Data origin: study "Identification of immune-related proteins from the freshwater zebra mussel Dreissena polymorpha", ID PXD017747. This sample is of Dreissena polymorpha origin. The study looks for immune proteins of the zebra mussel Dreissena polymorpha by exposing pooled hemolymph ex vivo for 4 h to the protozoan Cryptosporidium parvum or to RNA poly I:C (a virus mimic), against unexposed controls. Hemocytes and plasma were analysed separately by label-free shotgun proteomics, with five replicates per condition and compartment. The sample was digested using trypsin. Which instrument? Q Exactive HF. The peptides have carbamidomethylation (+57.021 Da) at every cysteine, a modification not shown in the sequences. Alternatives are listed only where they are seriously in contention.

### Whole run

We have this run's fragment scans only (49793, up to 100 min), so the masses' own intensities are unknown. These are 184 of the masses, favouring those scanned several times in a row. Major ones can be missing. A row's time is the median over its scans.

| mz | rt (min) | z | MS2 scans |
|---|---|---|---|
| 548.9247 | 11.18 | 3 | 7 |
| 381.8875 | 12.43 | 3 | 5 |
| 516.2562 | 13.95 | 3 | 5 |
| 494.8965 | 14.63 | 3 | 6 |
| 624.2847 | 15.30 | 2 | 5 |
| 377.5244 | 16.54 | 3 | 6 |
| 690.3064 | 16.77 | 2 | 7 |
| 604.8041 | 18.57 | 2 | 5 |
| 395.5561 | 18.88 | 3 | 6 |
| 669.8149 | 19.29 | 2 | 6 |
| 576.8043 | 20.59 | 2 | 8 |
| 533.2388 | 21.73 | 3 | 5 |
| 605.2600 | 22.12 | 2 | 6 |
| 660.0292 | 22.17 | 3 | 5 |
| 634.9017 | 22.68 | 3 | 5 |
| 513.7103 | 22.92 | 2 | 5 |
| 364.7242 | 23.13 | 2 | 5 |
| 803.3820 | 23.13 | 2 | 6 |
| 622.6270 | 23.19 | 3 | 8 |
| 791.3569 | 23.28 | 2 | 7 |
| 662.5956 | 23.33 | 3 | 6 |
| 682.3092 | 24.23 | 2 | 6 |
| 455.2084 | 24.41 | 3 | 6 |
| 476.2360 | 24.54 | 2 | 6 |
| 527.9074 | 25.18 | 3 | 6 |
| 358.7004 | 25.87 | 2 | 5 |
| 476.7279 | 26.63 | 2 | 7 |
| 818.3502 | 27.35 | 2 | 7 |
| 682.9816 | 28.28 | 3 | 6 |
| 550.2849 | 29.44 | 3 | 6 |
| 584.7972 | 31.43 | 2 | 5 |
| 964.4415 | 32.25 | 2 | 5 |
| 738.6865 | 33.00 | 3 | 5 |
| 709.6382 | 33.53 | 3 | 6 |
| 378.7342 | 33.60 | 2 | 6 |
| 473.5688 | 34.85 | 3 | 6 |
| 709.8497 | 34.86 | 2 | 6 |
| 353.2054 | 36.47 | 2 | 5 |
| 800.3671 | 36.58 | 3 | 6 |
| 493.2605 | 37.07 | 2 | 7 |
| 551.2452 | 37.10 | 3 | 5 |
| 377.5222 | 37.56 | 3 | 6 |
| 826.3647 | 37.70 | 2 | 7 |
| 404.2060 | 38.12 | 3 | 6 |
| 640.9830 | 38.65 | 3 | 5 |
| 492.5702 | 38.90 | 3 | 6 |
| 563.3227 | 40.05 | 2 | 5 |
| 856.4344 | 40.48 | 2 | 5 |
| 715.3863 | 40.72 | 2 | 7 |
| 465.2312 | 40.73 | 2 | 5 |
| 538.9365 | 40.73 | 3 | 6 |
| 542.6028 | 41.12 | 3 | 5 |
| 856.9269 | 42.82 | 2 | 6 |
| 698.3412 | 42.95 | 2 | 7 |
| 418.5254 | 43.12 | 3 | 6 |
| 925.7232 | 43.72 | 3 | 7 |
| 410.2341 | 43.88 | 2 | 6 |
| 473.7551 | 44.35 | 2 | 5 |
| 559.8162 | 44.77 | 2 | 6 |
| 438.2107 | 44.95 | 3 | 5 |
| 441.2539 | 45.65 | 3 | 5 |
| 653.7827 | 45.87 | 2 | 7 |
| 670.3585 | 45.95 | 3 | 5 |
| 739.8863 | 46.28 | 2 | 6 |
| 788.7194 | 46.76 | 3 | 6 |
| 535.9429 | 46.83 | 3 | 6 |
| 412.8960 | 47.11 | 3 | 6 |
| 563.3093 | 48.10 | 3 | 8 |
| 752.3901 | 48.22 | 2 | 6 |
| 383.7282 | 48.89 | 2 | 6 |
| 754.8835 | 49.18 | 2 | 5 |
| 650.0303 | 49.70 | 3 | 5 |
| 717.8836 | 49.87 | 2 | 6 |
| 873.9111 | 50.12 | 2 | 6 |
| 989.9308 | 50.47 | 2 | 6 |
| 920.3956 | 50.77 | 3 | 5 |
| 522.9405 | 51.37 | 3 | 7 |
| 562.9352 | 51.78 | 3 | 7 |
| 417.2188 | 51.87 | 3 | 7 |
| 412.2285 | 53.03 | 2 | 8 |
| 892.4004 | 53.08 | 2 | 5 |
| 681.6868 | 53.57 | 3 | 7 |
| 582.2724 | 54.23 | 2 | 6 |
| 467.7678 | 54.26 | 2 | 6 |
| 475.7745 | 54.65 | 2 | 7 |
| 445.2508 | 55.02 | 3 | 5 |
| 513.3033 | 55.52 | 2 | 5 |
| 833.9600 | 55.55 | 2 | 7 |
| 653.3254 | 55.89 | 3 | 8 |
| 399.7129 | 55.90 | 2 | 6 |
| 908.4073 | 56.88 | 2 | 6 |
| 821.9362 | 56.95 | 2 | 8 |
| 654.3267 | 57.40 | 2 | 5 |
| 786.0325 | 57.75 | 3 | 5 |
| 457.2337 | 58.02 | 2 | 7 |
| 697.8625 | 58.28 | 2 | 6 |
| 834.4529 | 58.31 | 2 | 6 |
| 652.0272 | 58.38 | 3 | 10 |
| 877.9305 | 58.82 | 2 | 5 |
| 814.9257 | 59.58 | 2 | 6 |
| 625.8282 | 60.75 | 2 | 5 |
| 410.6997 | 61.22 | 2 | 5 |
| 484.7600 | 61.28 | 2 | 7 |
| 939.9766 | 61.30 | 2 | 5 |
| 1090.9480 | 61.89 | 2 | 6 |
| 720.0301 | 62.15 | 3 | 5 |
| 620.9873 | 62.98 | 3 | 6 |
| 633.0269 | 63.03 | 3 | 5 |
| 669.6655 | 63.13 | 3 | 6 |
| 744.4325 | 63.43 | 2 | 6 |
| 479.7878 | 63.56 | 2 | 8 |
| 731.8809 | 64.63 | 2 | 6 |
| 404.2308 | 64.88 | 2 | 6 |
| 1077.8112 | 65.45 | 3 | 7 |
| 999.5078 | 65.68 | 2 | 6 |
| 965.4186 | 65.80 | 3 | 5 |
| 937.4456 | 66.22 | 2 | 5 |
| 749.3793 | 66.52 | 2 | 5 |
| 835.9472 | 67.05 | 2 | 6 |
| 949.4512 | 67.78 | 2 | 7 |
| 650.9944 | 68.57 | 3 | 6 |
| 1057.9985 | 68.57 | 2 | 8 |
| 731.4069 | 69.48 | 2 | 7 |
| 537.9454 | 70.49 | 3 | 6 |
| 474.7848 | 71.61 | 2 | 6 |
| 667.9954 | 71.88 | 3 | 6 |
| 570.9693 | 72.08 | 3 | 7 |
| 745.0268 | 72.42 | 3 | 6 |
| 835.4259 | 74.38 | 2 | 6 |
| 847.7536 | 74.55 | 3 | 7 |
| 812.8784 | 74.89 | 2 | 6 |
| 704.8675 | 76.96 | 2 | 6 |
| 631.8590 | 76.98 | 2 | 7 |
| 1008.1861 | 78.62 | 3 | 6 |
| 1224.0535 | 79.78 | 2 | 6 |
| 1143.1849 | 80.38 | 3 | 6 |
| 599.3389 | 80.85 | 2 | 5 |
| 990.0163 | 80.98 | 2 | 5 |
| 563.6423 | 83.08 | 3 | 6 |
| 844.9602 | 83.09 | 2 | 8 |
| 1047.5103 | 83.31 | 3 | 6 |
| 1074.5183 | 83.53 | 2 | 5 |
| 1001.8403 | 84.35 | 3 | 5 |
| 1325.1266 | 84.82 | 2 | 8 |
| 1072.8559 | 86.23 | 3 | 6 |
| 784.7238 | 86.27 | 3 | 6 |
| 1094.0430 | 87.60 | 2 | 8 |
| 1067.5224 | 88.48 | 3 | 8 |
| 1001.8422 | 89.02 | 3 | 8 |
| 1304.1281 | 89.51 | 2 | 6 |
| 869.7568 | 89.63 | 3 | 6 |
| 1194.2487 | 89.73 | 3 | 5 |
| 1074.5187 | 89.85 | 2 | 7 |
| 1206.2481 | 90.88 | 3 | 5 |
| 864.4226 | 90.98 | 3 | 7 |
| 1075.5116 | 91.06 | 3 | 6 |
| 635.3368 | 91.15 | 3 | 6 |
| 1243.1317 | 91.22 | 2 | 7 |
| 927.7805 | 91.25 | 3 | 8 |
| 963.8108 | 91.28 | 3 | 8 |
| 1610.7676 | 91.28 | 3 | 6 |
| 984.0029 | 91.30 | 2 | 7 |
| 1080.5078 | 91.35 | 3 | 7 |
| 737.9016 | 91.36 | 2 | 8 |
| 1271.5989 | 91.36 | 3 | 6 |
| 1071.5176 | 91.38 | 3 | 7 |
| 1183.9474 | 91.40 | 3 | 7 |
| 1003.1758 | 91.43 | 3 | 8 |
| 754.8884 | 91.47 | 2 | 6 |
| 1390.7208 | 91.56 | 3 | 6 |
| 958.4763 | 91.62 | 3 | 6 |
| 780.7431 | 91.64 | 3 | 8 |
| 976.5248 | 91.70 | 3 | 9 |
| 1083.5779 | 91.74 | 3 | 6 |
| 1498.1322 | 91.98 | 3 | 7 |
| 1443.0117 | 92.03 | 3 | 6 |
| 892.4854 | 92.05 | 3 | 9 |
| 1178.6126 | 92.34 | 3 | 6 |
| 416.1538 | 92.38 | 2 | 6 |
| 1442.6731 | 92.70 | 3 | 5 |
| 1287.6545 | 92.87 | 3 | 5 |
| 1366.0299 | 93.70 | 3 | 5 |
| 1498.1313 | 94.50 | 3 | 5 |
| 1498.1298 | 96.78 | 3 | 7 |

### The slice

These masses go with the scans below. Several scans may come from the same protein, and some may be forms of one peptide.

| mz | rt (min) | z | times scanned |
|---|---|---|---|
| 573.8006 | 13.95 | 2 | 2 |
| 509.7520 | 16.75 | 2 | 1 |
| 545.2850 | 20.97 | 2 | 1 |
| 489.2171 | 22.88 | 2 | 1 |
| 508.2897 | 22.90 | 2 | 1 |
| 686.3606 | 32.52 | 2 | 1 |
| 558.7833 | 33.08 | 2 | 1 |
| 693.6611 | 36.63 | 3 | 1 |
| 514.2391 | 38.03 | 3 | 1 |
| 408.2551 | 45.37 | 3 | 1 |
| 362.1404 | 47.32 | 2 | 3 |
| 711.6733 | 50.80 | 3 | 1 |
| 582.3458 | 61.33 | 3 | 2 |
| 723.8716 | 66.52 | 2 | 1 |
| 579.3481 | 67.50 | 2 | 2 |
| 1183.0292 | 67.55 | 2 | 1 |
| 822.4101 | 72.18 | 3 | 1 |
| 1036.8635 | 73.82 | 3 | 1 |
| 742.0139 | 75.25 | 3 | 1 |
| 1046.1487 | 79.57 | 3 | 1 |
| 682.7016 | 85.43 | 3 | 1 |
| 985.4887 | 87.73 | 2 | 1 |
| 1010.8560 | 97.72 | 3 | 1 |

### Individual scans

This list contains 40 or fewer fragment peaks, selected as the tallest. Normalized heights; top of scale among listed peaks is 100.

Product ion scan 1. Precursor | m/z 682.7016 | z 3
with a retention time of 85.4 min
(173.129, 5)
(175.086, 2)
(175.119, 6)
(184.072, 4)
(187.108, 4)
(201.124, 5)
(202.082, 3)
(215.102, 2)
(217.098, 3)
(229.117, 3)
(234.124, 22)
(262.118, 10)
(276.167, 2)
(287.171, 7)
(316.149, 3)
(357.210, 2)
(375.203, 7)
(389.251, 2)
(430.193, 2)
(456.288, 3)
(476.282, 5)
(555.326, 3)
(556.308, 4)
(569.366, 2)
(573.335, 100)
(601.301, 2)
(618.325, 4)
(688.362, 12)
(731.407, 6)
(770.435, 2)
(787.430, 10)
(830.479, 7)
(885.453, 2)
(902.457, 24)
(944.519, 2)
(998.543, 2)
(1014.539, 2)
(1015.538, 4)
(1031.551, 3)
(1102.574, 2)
Assignments: 173.129 int SL-CO | 175.119 y1+ | 184.072 int NS-H2O | 187.108 int DV-CO | 201.124 int SL | 202.082 int NS | 215.102 int DV | 229.117 int DL | 234.124 a2+ | 262.118 b2+ | 276.167 y2+ | 287.171 y5++ | 316.149 int SLD | 357.210 int LKD | 375.203 b3+ | 389.251 y3+ | 430.193 int NSLD | 476.282 y4+ | 555.326 y5-H2O+ | 556.308 y5-NH3+ | 573.335 y5+ | 601.301 b5-NH3+ | 618.325 b5+ | 688.362 y6+ | 731.407 b6+ | 787.430 y7+ | 830.479 b7+ | 902.457 y8+ | 944.519 b8+ | 1015.538 y9+ | 1031.551 b9+ | 1102.574 y10+
Leading candidate: NFLKDLVNSLDVDPSLTR (prob. 99%)

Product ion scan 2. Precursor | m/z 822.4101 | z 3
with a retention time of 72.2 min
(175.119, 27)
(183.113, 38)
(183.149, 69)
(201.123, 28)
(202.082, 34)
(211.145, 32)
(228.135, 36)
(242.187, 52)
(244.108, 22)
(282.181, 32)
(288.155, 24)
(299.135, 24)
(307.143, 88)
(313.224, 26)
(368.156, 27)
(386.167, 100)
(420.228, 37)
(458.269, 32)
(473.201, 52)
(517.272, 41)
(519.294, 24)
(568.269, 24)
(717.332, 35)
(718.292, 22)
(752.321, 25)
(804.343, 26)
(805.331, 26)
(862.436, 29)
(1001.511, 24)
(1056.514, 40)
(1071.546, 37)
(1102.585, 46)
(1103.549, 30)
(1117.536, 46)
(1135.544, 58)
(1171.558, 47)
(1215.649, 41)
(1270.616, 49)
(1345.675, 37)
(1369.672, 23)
Assignments: 242.187 b2+ | 307.143 y2+ | 313.224 b3+ | 420.228 y3+ | 519.294 y4+ | 862.436 y7+ | 1056.514 y9+ | 1270.616 y11+ | 1369.672 y12+
Leading candidate: LKAFGWETYVVDGHDVEVLCK (prob. 99%)

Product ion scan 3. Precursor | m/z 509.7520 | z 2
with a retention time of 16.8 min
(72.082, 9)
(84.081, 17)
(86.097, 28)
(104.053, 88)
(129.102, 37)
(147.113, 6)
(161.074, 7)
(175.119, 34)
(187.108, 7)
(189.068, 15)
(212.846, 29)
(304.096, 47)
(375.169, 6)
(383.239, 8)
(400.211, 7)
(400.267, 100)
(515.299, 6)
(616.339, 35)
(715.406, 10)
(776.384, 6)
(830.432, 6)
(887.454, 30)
Assignments: 72.082 V immonium | 84.081 K-NH3 immonium | 104.053 M immonium | 161.074 a2+ | 175.119 y1+ | 189.068 b2+ | 304.096 b3+ | 383.239 y3-NH3+ | 400.267 y3+ | 616.339 y5+ | 715.406 y6+ | 830.432 y7+ | 887.454 y8+
Leading candidate: MGDVTDPKR (prob. 99%)

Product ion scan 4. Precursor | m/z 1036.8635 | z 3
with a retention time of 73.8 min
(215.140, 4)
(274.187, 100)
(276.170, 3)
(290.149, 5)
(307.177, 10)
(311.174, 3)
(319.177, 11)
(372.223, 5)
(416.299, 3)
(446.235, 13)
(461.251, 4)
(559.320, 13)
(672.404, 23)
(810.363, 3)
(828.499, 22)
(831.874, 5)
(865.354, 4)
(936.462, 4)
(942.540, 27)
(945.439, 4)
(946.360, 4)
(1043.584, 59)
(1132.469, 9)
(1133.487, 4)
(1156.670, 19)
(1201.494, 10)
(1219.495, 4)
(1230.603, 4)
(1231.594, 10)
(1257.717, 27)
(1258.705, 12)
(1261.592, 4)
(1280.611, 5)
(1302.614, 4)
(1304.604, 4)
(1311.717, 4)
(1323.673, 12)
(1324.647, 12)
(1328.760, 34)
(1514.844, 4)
Assignments: none made
Leading candidate: none found

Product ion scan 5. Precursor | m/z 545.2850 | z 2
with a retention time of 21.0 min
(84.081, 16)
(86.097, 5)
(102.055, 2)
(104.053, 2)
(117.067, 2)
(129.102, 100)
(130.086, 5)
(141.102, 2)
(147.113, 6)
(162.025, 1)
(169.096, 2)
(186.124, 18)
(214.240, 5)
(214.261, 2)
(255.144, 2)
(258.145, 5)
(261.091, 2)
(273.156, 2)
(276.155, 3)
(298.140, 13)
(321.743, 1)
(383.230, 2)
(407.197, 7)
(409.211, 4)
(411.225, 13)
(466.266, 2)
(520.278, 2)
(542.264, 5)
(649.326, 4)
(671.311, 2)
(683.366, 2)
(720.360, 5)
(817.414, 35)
Assignments: 84.081 K-NH3 immonium | 86.097 L/I immonium | 102.055 E immonium | 104.053 M immonium | 117.067 a2+ | 129.102 y1-H2O+ | 130.086 y1-NH3+ | 147.113 y1+ | 255.144 b3-H2O+ | 258.145 y2-H2O+ | 273.156 b3+ | 276.155 y2+ | 298.140 int PAE | 407.197 y3+ | 409.211 y7++ | 411.225 int PAEL | 520.278 y4+ | 542.264 int PAELM | 649.326 y5+ | 671.311 int PAELME | 720.360 y6+ | 817.414 y7+
Leading candidate: SGKPAELMEK (prob. 99%)

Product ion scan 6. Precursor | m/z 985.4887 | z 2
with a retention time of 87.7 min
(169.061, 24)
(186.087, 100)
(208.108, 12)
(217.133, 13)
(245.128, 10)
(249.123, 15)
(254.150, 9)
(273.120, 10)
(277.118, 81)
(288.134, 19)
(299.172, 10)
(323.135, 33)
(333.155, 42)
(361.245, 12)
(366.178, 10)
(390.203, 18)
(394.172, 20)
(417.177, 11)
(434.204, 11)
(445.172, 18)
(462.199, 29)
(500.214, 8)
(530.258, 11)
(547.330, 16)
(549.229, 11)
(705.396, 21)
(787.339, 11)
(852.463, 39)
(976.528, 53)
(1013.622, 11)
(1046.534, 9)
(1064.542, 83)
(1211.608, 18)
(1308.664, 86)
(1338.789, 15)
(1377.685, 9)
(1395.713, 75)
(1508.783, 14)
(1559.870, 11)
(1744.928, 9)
Assignments: 169.061 b2-NH3+ | 186.087 b2+ | 217.133 int PF-CO | 245.128 int PF | 249.123 int FE-CO | 277.118 int FE | 288.134 int TW | 333.155 b3+ | 361.245 y3+ | 390.203 int FEI | 417.177 int PDFG | 434.204 a4+ | 445.172 b4-NH3+ | 462.199 b4+ | 547.330 y4+ | 705.396 y6+ | 852.463 y7+ | 1046.534 y9-H2O+ | 1064.542 y9+ | 1211.608 y10+ | 1308.664 y11+ | 1377.685 y12-H2O+ | 1508.783 y13+
Leading candidate: GQFEISPFPDFGTWTIK (prob. 75%)

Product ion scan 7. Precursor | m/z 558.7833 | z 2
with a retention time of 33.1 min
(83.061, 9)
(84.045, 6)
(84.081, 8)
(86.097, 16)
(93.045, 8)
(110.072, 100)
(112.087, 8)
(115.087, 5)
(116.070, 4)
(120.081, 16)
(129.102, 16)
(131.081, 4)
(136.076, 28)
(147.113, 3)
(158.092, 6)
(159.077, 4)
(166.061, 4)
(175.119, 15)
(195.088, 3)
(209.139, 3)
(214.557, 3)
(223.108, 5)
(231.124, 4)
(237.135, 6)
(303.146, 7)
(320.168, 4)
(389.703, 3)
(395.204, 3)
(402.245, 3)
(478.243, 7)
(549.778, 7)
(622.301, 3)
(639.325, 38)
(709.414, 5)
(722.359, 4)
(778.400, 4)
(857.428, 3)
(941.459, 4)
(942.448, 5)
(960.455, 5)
Assignments: 112.087 R-NH3 immonium | 120.081 F immonium | 131.081 a2+ | 136.076 Y immonium | 158.092 y1-NH3+ | 159.077 b2+ | 175.119 y1+ | 320.168 y5++ | 389.703 y6-NH3++ | 395.204 y3+ | 478.243 b4+ | 549.778 precursor-H2O++ | 622.301 y5-NH3+ | 639.325 y5+ | 722.359 b6+ | 778.400 y6-NH3+ | 941.459 y7-NH3+ | 942.448 b8+
Leading candidate: ASYRPFYGR (prob. 98%)

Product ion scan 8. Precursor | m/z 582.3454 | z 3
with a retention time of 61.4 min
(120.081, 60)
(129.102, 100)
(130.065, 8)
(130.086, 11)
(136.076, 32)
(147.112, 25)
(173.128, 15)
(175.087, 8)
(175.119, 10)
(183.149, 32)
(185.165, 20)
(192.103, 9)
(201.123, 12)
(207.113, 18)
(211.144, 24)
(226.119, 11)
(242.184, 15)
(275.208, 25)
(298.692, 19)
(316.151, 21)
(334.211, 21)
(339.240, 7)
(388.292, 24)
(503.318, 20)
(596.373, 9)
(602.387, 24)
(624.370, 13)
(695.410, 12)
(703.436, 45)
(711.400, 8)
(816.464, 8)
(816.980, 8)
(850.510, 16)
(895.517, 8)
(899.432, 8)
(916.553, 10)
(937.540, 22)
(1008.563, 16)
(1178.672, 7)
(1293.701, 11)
Assignments: 120.081 F immonium | 129.102 y1-H2O+ | 130.086 y1-NH3+ | 147.112 y1+ | 173.128 int TV-CO | 183.149 a2+ | 201.123 int TV | 211.144 b2+ | 242.184 int LK | 275.208 y2+ | 316.151 int TVD | 339.240 int PLK | 388.292 y3+ | 503.318 y4+ | 596.373 a6+ | 602.387 y5+ | 624.370 b6+ | 703.436 y6+ | 711.400 y13++ | 816.464 y15++ | 850.510 y7+ | 895.517 b9+ | 937.540 y8+ | 1008.563 y9+ | 1178.672 y11+ | 1293.701 y12+
Leading candidate: IPLKDGIASFTVDIKK (prob. 99%)

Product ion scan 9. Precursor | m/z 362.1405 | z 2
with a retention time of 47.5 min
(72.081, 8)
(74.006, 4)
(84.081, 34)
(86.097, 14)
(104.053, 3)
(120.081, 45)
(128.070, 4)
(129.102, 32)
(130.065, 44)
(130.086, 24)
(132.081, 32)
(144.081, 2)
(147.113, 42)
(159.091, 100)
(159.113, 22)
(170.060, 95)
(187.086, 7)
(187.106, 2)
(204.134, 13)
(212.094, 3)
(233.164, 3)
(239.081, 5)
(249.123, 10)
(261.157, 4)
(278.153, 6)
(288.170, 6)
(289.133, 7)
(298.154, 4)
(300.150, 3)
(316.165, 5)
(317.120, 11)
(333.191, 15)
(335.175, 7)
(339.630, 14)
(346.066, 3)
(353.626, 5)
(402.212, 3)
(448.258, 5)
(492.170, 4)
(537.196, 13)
Assignments: none made
Leading candidate: no confident match

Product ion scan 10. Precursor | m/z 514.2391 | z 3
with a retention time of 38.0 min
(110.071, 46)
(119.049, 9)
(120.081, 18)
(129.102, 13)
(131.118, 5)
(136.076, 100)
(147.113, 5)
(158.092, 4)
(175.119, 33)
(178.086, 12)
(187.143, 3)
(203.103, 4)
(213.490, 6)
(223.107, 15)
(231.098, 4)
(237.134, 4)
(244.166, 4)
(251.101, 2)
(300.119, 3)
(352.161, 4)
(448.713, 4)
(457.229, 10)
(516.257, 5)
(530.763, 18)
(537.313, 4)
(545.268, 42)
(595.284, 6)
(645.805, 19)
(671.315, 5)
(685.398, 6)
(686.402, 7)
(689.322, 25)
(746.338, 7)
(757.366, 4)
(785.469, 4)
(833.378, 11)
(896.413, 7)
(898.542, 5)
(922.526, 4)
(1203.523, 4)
Assignments: 120.081 F immonium | 136.076 Y immonium | 158.092 y1-NH3+ | 175.119 y1+ | 203.103 int TE-CO | 223.107 a2+ | 231.098 int TE | 251.101 b2+ | 448.713 y8-NH3++ | 457.229 y8++ | 516.257 int FPRD | 530.763 y9++ | 545.268 y5+ | 595.284 y10++ | 645.805 y11++ | 689.322 y12++
Leading candidate: YSTEFPRDPASDR (prob. 99%)

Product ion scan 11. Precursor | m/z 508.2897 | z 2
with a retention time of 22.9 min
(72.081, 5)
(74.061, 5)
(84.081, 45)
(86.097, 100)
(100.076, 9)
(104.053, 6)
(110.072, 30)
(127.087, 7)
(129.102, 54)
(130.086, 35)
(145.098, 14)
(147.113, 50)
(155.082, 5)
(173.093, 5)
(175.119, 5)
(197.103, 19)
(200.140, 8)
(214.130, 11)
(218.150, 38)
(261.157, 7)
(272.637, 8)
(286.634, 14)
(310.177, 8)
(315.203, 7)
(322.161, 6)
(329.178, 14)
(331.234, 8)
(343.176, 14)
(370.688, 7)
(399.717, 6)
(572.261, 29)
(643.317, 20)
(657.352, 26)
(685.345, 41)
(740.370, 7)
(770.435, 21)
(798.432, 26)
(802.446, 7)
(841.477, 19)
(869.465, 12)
Assignments: 74.061 T immonium | 84.081 K-NH3 immonium | 86.097 L/I immonium | 129.102 y1-H2O+ | 130.086 y1-NH3+ | 147.113 y1+ | 197.103 b2-NH3+ | 200.140 y2-H2O+ | 214.130 b2+ | 218.150 y2+ | 286.634 b5++ | 331.234 y3+ | 343.176 b6++ | 399.717 b7++ | 572.261 b5+ | 657.352 a6+ | 685.345 b6+ | 770.435 a7+ | 798.432 b7+ | 802.446 y7+ | 841.477 a8+ | 869.465 b8+
Leading candidate: GRPTCILAK (prob. 95%)

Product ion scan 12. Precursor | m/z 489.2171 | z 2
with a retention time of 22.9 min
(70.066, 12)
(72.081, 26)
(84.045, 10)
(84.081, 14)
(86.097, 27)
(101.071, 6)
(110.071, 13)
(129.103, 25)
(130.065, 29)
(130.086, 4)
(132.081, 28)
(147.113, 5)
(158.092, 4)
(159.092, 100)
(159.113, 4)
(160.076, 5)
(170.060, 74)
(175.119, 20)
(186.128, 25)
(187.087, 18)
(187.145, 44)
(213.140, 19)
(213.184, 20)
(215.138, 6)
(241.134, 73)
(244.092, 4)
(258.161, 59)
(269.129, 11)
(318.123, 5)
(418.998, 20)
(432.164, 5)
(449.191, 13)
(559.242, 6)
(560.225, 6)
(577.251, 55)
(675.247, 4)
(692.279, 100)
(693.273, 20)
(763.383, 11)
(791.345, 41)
Assignments: 72.081 V immonium | 84.045 Q-NH3 immonium | 101.071 Q immonium | 158.092 y1-NH3+ | 159.092 W immonium | 175.119 y1+ | 244.092 int DQ | 258.161 a2+ | 318.123 y2-NH3+ | 432.164 y3-NH3+ | 449.191 y3+ | 559.242 y4-H2O+ | 560.225 y4-NH3+ | 577.251 y4+ | 675.247 y5-NH3+ | 692.279 y5+ | 791.345 y6+
Leading candidate: WVDQNCR (prob. 99%)

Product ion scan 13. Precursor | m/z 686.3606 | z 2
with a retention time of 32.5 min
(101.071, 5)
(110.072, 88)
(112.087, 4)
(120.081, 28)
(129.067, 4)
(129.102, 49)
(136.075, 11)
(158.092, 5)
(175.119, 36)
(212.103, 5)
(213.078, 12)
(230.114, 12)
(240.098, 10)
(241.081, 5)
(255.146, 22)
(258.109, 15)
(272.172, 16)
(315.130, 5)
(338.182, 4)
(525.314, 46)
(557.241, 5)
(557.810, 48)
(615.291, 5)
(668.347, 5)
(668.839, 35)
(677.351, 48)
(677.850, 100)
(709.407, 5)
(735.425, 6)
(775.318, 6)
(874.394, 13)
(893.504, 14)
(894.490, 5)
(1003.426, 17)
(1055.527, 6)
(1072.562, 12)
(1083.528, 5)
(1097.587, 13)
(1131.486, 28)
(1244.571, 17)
Assignments: 101.071 a1+ | 112.087 R-NH3 immonium | 120.081 F immonium | 158.092 y1-NH3+ | 175.119 y1+ | 230.114 a2+ | 240.098 b2-H2O+ | 241.081 b2-NH3+ | 255.146 y2-NH3+ | 258.109 b2+ | 272.172 y2+ | 315.130 b3+ | 525.314 y5+ | 557.810 y11++ | 677.351 precursor-H2O++ | 677.850 precursor-NH3++ | 735.425 y7-NH3+ | 893.504 y9-NH3+ | 1083.528 b11-NH3+ | 1097.587 y11-NH3+
Leading candidate: QEGFGTARPGVPR (prob. 90%)

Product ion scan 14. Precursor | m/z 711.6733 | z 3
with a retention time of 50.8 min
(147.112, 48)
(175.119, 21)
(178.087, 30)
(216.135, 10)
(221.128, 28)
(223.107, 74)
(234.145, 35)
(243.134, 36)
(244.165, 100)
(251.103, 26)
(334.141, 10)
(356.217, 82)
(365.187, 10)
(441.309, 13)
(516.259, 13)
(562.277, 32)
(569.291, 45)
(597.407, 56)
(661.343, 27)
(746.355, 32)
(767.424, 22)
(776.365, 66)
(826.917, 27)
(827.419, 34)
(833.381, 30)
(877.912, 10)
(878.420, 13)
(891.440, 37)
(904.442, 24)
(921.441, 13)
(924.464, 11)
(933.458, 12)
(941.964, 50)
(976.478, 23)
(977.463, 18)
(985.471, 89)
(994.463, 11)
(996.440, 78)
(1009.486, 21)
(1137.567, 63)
Relative to scan 10, the neutral mass is about 592.30 Da heavier. Recurring here: that scan's b2+. Shifted by that mass, divided by the ion's charge: scan 10's y1+ to 767.424 (y6+ here), y5+ to 1137.567 (y10+ here), y9++ to 826.917 (y14++ here), y10++ to 891.440 (y15++ here), y11++ to 941.964 (y16++ here).
Assignments: 147.112 y1+ | 216.135 y2-H2O+ | 223.107 a2+ | 234.145 y2+ | 251.103 b2+ | 334.141 b3-H2O+ | 365.187 y3+ | 516.259 int FPRD | 569.291 y10++ | 767.424 y6+ | 826.917 y14++ | 827.419 y14++ M+1 | 891.440 y15++ | 933.458 y16-NH3++ | 941.964 y16++ | 976.478 y17-H2O++ | 985.471 y17++ | 996.440 b8+ | 1137.567 y10+
Leading candidate: YSTEFPRDPASDRFVMSK (prob. 99%)

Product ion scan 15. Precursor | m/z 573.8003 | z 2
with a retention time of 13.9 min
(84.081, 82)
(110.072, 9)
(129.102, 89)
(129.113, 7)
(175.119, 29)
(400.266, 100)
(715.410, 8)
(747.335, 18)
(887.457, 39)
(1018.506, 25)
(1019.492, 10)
Compared with scan 3, this peptide measures about 128.10 Da heavier. Recurring here: that scan's y1+, y3+, y6+ and y8+.
Assignments: 84.081 K-NH3 immonium | 129.113 R immonium | 175.119 y1+ | 400.266 y3+ | 715.410 y6+ | 747.335 b7+ | 887.457 y8+ | 1018.506 y9+
Leading candidate: KMGDVTDPKR (prob. 99%)

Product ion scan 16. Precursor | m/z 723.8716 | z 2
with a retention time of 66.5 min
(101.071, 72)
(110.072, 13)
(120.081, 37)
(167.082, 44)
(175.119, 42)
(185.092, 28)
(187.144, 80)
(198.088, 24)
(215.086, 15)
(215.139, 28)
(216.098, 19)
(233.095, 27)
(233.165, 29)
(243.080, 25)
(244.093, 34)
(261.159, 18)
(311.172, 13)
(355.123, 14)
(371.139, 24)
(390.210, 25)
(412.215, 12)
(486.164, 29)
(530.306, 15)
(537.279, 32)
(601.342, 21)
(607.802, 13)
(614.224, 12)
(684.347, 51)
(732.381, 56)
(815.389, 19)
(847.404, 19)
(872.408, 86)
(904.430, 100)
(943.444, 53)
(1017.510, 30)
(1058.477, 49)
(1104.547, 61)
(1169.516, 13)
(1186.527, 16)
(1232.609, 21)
Assignments: 101.071 Q immonium | 175.119 y1+ | 187.144 a2+ | 215.139 b2+ | 412.215 b4-H2O+ | 530.306 y4+ | 601.342 y5+ | 607.802 y11-H2O++ | 732.381 y6+ | 847.404 y7+ | 904.430 y8+ | 1017.510 y9+ | 1104.547 y10+ | 1232.609 y11+
Leading candidate: TLQSLGDMANQLR (prob. 99%)
Looks chimeric with: EMQDAGMFFTNR, charge 2, m/z 723.81; its peaks: 390.210 y3+ | 537.279 y4+ | 684.347 y5+ | 815.389 y6+ | 872.408 y7+ | 943.444 y8+ | 1058.477 y9+ | 1186.527 y10+

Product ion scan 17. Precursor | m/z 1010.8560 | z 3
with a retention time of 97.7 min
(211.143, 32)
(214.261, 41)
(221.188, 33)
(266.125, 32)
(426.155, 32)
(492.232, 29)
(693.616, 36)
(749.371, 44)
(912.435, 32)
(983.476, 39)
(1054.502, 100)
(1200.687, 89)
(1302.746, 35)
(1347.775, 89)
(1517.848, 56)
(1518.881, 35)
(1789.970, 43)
Assignments: 211.143 int PI | 266.125 b3+ | 426.155 b4+ | 492.232 b9++ | 749.371 b7+ | 912.435 b8+ | 983.476 b9+ | 1054.502 b10+ | 1200.687 y10+ | 1347.775 y11+ | 1517.848 y13+
Leading candidate: GHACPILYAAWAEAGLFSVEELLNLRK as its M+2 isotope (prob. 90%)

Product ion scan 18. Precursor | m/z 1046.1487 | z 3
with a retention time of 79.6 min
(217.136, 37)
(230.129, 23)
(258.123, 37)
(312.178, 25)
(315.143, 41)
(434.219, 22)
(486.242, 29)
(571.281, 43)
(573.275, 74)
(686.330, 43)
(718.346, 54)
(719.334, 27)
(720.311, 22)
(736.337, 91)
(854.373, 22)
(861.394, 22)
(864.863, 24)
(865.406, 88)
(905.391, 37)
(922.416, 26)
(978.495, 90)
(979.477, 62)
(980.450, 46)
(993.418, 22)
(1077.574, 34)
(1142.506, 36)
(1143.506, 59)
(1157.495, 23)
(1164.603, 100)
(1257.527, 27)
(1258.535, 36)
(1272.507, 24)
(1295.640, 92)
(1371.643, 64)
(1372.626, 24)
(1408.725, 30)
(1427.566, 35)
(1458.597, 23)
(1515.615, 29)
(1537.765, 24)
Assignments: 434.219 y3+ | 571.281 y4+ | 718.346 y5+ | 720.311 b15-H2O++ | 854.373 b9+ | 864.863 b18++ | 865.406 y6+ | 978.495 y7+ | 1077.574 y8+ | 1164.603 y9+ | 1295.640 y10+ | 1408.725 y11+ | 1537.765 y12+
Leading candidate: ATQASNSGHPTSCASAAEIMSVLFFHQMR (prob. 90%)

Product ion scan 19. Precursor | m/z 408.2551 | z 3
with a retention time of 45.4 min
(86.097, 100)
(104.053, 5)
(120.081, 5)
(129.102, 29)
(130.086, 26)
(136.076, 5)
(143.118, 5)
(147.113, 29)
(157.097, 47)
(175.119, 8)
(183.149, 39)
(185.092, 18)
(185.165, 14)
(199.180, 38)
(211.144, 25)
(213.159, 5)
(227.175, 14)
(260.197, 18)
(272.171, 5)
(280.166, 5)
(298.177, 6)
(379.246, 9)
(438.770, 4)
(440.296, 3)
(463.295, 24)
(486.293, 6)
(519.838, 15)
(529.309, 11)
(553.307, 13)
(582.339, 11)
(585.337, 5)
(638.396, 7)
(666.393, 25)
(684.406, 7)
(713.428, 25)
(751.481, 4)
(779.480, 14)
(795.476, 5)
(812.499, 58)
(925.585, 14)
Assignments: 86.097 L/I immonium | 129.102 y1-H2O+ | 130.086 y1-NH3+ | 147.113 y1+ | 157.097 a2+ | 183.149 int PL-CO | 185.092 b2+ | 185.165 int IV-CO | 199.180 int LI-CO | 211.144 int PL | 213.159 int IV | 227.175 int LI | 260.197 y2+ | 280.166 b3-H2O+ | 298.177 b3+ | 379.246 y10+++ | 440.296 int IVAR | 463.295 y8++ | 486.293 y4+ | 519.838 y9++ | 713.428 y6+ | 795.476 y7-NH3+ | 812.499 y7+ | 925.585 y8+
Leading candidate: SPLIVARPELK (prob. 99%)

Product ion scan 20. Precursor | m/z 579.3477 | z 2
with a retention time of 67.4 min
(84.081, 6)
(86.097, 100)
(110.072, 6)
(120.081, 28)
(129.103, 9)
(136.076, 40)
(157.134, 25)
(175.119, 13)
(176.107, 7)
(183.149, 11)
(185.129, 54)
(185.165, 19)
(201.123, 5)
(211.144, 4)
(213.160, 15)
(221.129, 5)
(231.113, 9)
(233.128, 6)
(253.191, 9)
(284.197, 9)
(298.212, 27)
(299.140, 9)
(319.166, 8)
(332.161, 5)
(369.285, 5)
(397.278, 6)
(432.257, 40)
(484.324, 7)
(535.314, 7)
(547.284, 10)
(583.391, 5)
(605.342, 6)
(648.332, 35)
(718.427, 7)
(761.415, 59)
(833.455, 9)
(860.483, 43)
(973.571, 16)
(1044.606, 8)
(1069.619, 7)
Assignments: 86.097 L/I immonium | 157.134 a2+ | 175.119 y1+ | 185.129 b2+ | 185.165 int IV-CO | 201.123 int LS | 213.160 int IV | 284.197 int AIV | 298.212 b3+ | 369.285 a4+ | 397.278 b4+ | 432.257 y4+ | 547.284 y5+ | 648.332 y6+ | 761.415 y7+ | 860.483 y8+ | 973.571 y9+ | 1044.606 y10+
Leading candidate: IAIVITDGLSR (prob. 99%)

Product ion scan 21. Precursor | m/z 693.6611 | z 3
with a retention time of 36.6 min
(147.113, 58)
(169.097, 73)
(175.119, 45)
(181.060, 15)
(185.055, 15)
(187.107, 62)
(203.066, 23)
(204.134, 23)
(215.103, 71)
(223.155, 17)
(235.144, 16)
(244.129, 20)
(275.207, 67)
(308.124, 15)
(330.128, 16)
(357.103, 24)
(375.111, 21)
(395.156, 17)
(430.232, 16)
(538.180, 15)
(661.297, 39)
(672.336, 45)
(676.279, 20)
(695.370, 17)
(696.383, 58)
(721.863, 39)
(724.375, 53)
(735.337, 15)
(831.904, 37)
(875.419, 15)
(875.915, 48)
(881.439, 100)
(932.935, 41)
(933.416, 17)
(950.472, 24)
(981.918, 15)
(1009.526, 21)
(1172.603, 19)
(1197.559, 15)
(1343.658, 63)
Assignments: 147.113 y1+ | 185.055 int DS-H2O | 187.107 a2+ | 203.066 int DS | 215.103 b2+ | 244.129 int DK | 275.207 y2+ | 308.124 int SGY | 330.128 b3+ | 375.111 int DDSG | 672.336 y12++ | 695.370 y6+ | 721.863 y13++ | 831.904 y15++ | 875.419 y16++ | 881.439 y8+ | 932.935 y17++ | 1009.526 y9+ | 1172.603 y10+ | 1343.658 y12+
Leading candidate: VDDSGYVGNYKGEGTFDKK (prob. 99%)

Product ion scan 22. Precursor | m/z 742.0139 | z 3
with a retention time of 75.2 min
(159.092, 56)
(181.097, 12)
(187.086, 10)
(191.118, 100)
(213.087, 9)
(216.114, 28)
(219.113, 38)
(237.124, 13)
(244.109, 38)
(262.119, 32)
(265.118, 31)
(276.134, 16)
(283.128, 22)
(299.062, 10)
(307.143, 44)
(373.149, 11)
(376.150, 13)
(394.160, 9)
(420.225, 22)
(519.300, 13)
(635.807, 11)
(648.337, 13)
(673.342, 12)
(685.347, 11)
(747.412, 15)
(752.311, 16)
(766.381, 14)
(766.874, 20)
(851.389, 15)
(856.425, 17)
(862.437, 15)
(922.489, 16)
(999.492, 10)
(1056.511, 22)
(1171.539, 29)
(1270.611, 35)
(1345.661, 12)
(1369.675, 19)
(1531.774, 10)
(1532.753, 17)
Relative to scan 2, this peptide measures about 241.19 Da lighter. Shared peaks include that scan's y2+, y3+, y4+, y7+, y9+, y11+ and y12+.
Assignments: 159.092 W immonium | 191.118 a2+ | 216.114 int GW-CO | 219.113 b2+ | 237.124 int TY-CO | 244.109 int GW | 265.118 int TY | 276.134 b3+ | 307.143 y2+ | 373.149 int GWE | 376.150 int ETY-H2O | 394.160 int ETY | 420.225 y3+ | 519.300 y4+ | 635.807 y11++ | 648.337 y5+ | 685.347 y12++ | 747.412 y6+ | 766.874 y13++ | 862.437 y7+ | 999.492 y8+ | 1056.511 y9+ | 1171.539 y10+ | 1270.611 y11+ | 1369.675 y12+ | 1532.753 y13+
Leading candidate: AFGWETYVVDGHDVEVLCK (prob. 90%)

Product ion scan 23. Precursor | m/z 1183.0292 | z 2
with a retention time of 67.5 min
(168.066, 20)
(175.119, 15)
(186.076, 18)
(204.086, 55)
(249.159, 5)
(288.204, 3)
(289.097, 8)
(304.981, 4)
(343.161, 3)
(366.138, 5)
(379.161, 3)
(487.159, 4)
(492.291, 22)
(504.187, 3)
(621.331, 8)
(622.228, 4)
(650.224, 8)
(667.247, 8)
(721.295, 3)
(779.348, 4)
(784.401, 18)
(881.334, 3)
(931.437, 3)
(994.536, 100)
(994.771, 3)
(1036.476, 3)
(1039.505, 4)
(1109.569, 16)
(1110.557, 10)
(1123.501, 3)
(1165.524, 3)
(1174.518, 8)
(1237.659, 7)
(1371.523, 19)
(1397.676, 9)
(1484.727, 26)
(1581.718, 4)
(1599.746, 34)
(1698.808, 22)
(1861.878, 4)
Assignments: 175.119 y1+ | 288.204 y2+ | 289.097 b3+ | 379.161 int TNY | 487.159 b5-NH3+ | 492.291 y4+ | 504.187 b5+ | 621.331 y5+ | 650.224 b6-NH3+ | 667.247 b6+ | 784.401 y6+ | 881.334 b8+ | 931.437 y15++ | 994.536 y8+ | 1109.569 y9+ | 1174.518 precursor-NH3++ | 1237.659 y10+ | 1371.523 b12+ | 1397.676 y11+ | 1484.727 y12+ | 1581.718 y13-H2O+ | 1599.746 y13+ | 1698.808 y14+ | 1861.878 y15+
Leading candidate: AGCTNYVDSCKDPIYEGFLR (prob. 99%)

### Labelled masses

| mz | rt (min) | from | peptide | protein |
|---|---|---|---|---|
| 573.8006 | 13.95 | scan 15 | KMGDVTDPKR | Macroglobulin domain-containing protein (A0A9D4JVX0) |
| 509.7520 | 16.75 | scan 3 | MGDVTDPKR | Macroglobulin domain-containing protein (A0A9D4JVX0) |
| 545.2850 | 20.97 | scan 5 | SGKPAELMEK | transketolase (A0A9D4JSG3) |
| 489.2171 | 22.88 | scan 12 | WVDQNCR | Uncharacterized protein (A0A9D4K0X2) |
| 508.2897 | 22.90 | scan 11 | GRPTCILAK | transketolase (A0A9D4JSG3) |
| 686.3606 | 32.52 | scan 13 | QEGFGTARPGVPR | Uncharacterized protein (A0A9D4K0X2) |
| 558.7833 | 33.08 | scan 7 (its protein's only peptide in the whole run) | ASYRPFYGR | Sushi domain-containing protein (A0A9D4FIF1) (rests on one peptide) |
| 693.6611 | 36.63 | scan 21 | VDDSGYVGNYKGEGTFDKK | Tubulin polymerization-promoting protein family member 3 (A0A9D4MAK8) |
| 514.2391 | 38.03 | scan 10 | YSTEFPRDPASDR | transketolase (A0A9D4JSG3) |
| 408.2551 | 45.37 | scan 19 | SPLIVARPELK | Uncharacterized protein (A0A9D4K0X2) |
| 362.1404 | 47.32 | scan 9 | no label | - |
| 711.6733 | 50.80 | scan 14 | YSTEFPRDPASDRFVMSK | transketolase (A0A9D4JSG3) |
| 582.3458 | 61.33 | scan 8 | IPLKDGIASFTVDIKK | Macroglobulin domain-containing protein (A0A9D4JVX0) |
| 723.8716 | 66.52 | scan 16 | TLQSLGDMANQLR | transketolase (A0A9D4JSG3) |
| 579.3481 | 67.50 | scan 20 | IAIVITDGLSR | Uncharacterized protein (A0A9D4K0X2) |
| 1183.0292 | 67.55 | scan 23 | AGCTNYVDSCKDPIYEGFLR | Uncharacterized protein (A0A9D4K0X2) |
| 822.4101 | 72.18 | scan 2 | LKAFGWETYVVDGHDVEVLCK | transketolase (A0A9D4JSG3) |
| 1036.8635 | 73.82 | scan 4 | no label | - |
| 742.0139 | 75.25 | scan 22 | AFGWETYVVDGHDVEVLCK | transketolase (A0A9D4JSG3) |
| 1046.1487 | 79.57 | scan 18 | ATQASNSGHPTSCASAAEIMSVLFFHQMR | transketolase (A0A9D4JSG3) |
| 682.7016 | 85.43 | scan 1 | NFLKDLVNSLDVDPSLTR | Uncharacterized protein (A0A9D4K0X2) |
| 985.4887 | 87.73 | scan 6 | GQFEISPFPDFGTWTIK (uncertain) | - |
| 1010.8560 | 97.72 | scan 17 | GHACPILYAAWAEAGLFSVEELLNLRK as its M+2 isotope | transketolase (A0A9D4JSG3) |

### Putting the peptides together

- Scans 1, 12, 13, 19, 20 and 23: 6 peptides of Uncharacterized protein (DPMN_103554, A0A9D4K0X2). These scans cover residues 173-183, 229-246, 296-319, 471-477 and 509-528 of its 595 residues.
- Scans 2, 5, 10, 11, 14, 16, 17, 18 and 22: 9 peptides of transketolase (DPMN_120763, A0A9D4JSG3). These scans cover residues 11-23, 29-102, 206-226, 236-244 and 599-608 of its 625 residues.
- Scans 3, 8 and 15: 3 peptides of Macroglobulin domain-containing protein (DPMN_128610, A0A9D4JVX0). These scans cover residues 127-136 and 143-158 of its 238 residues.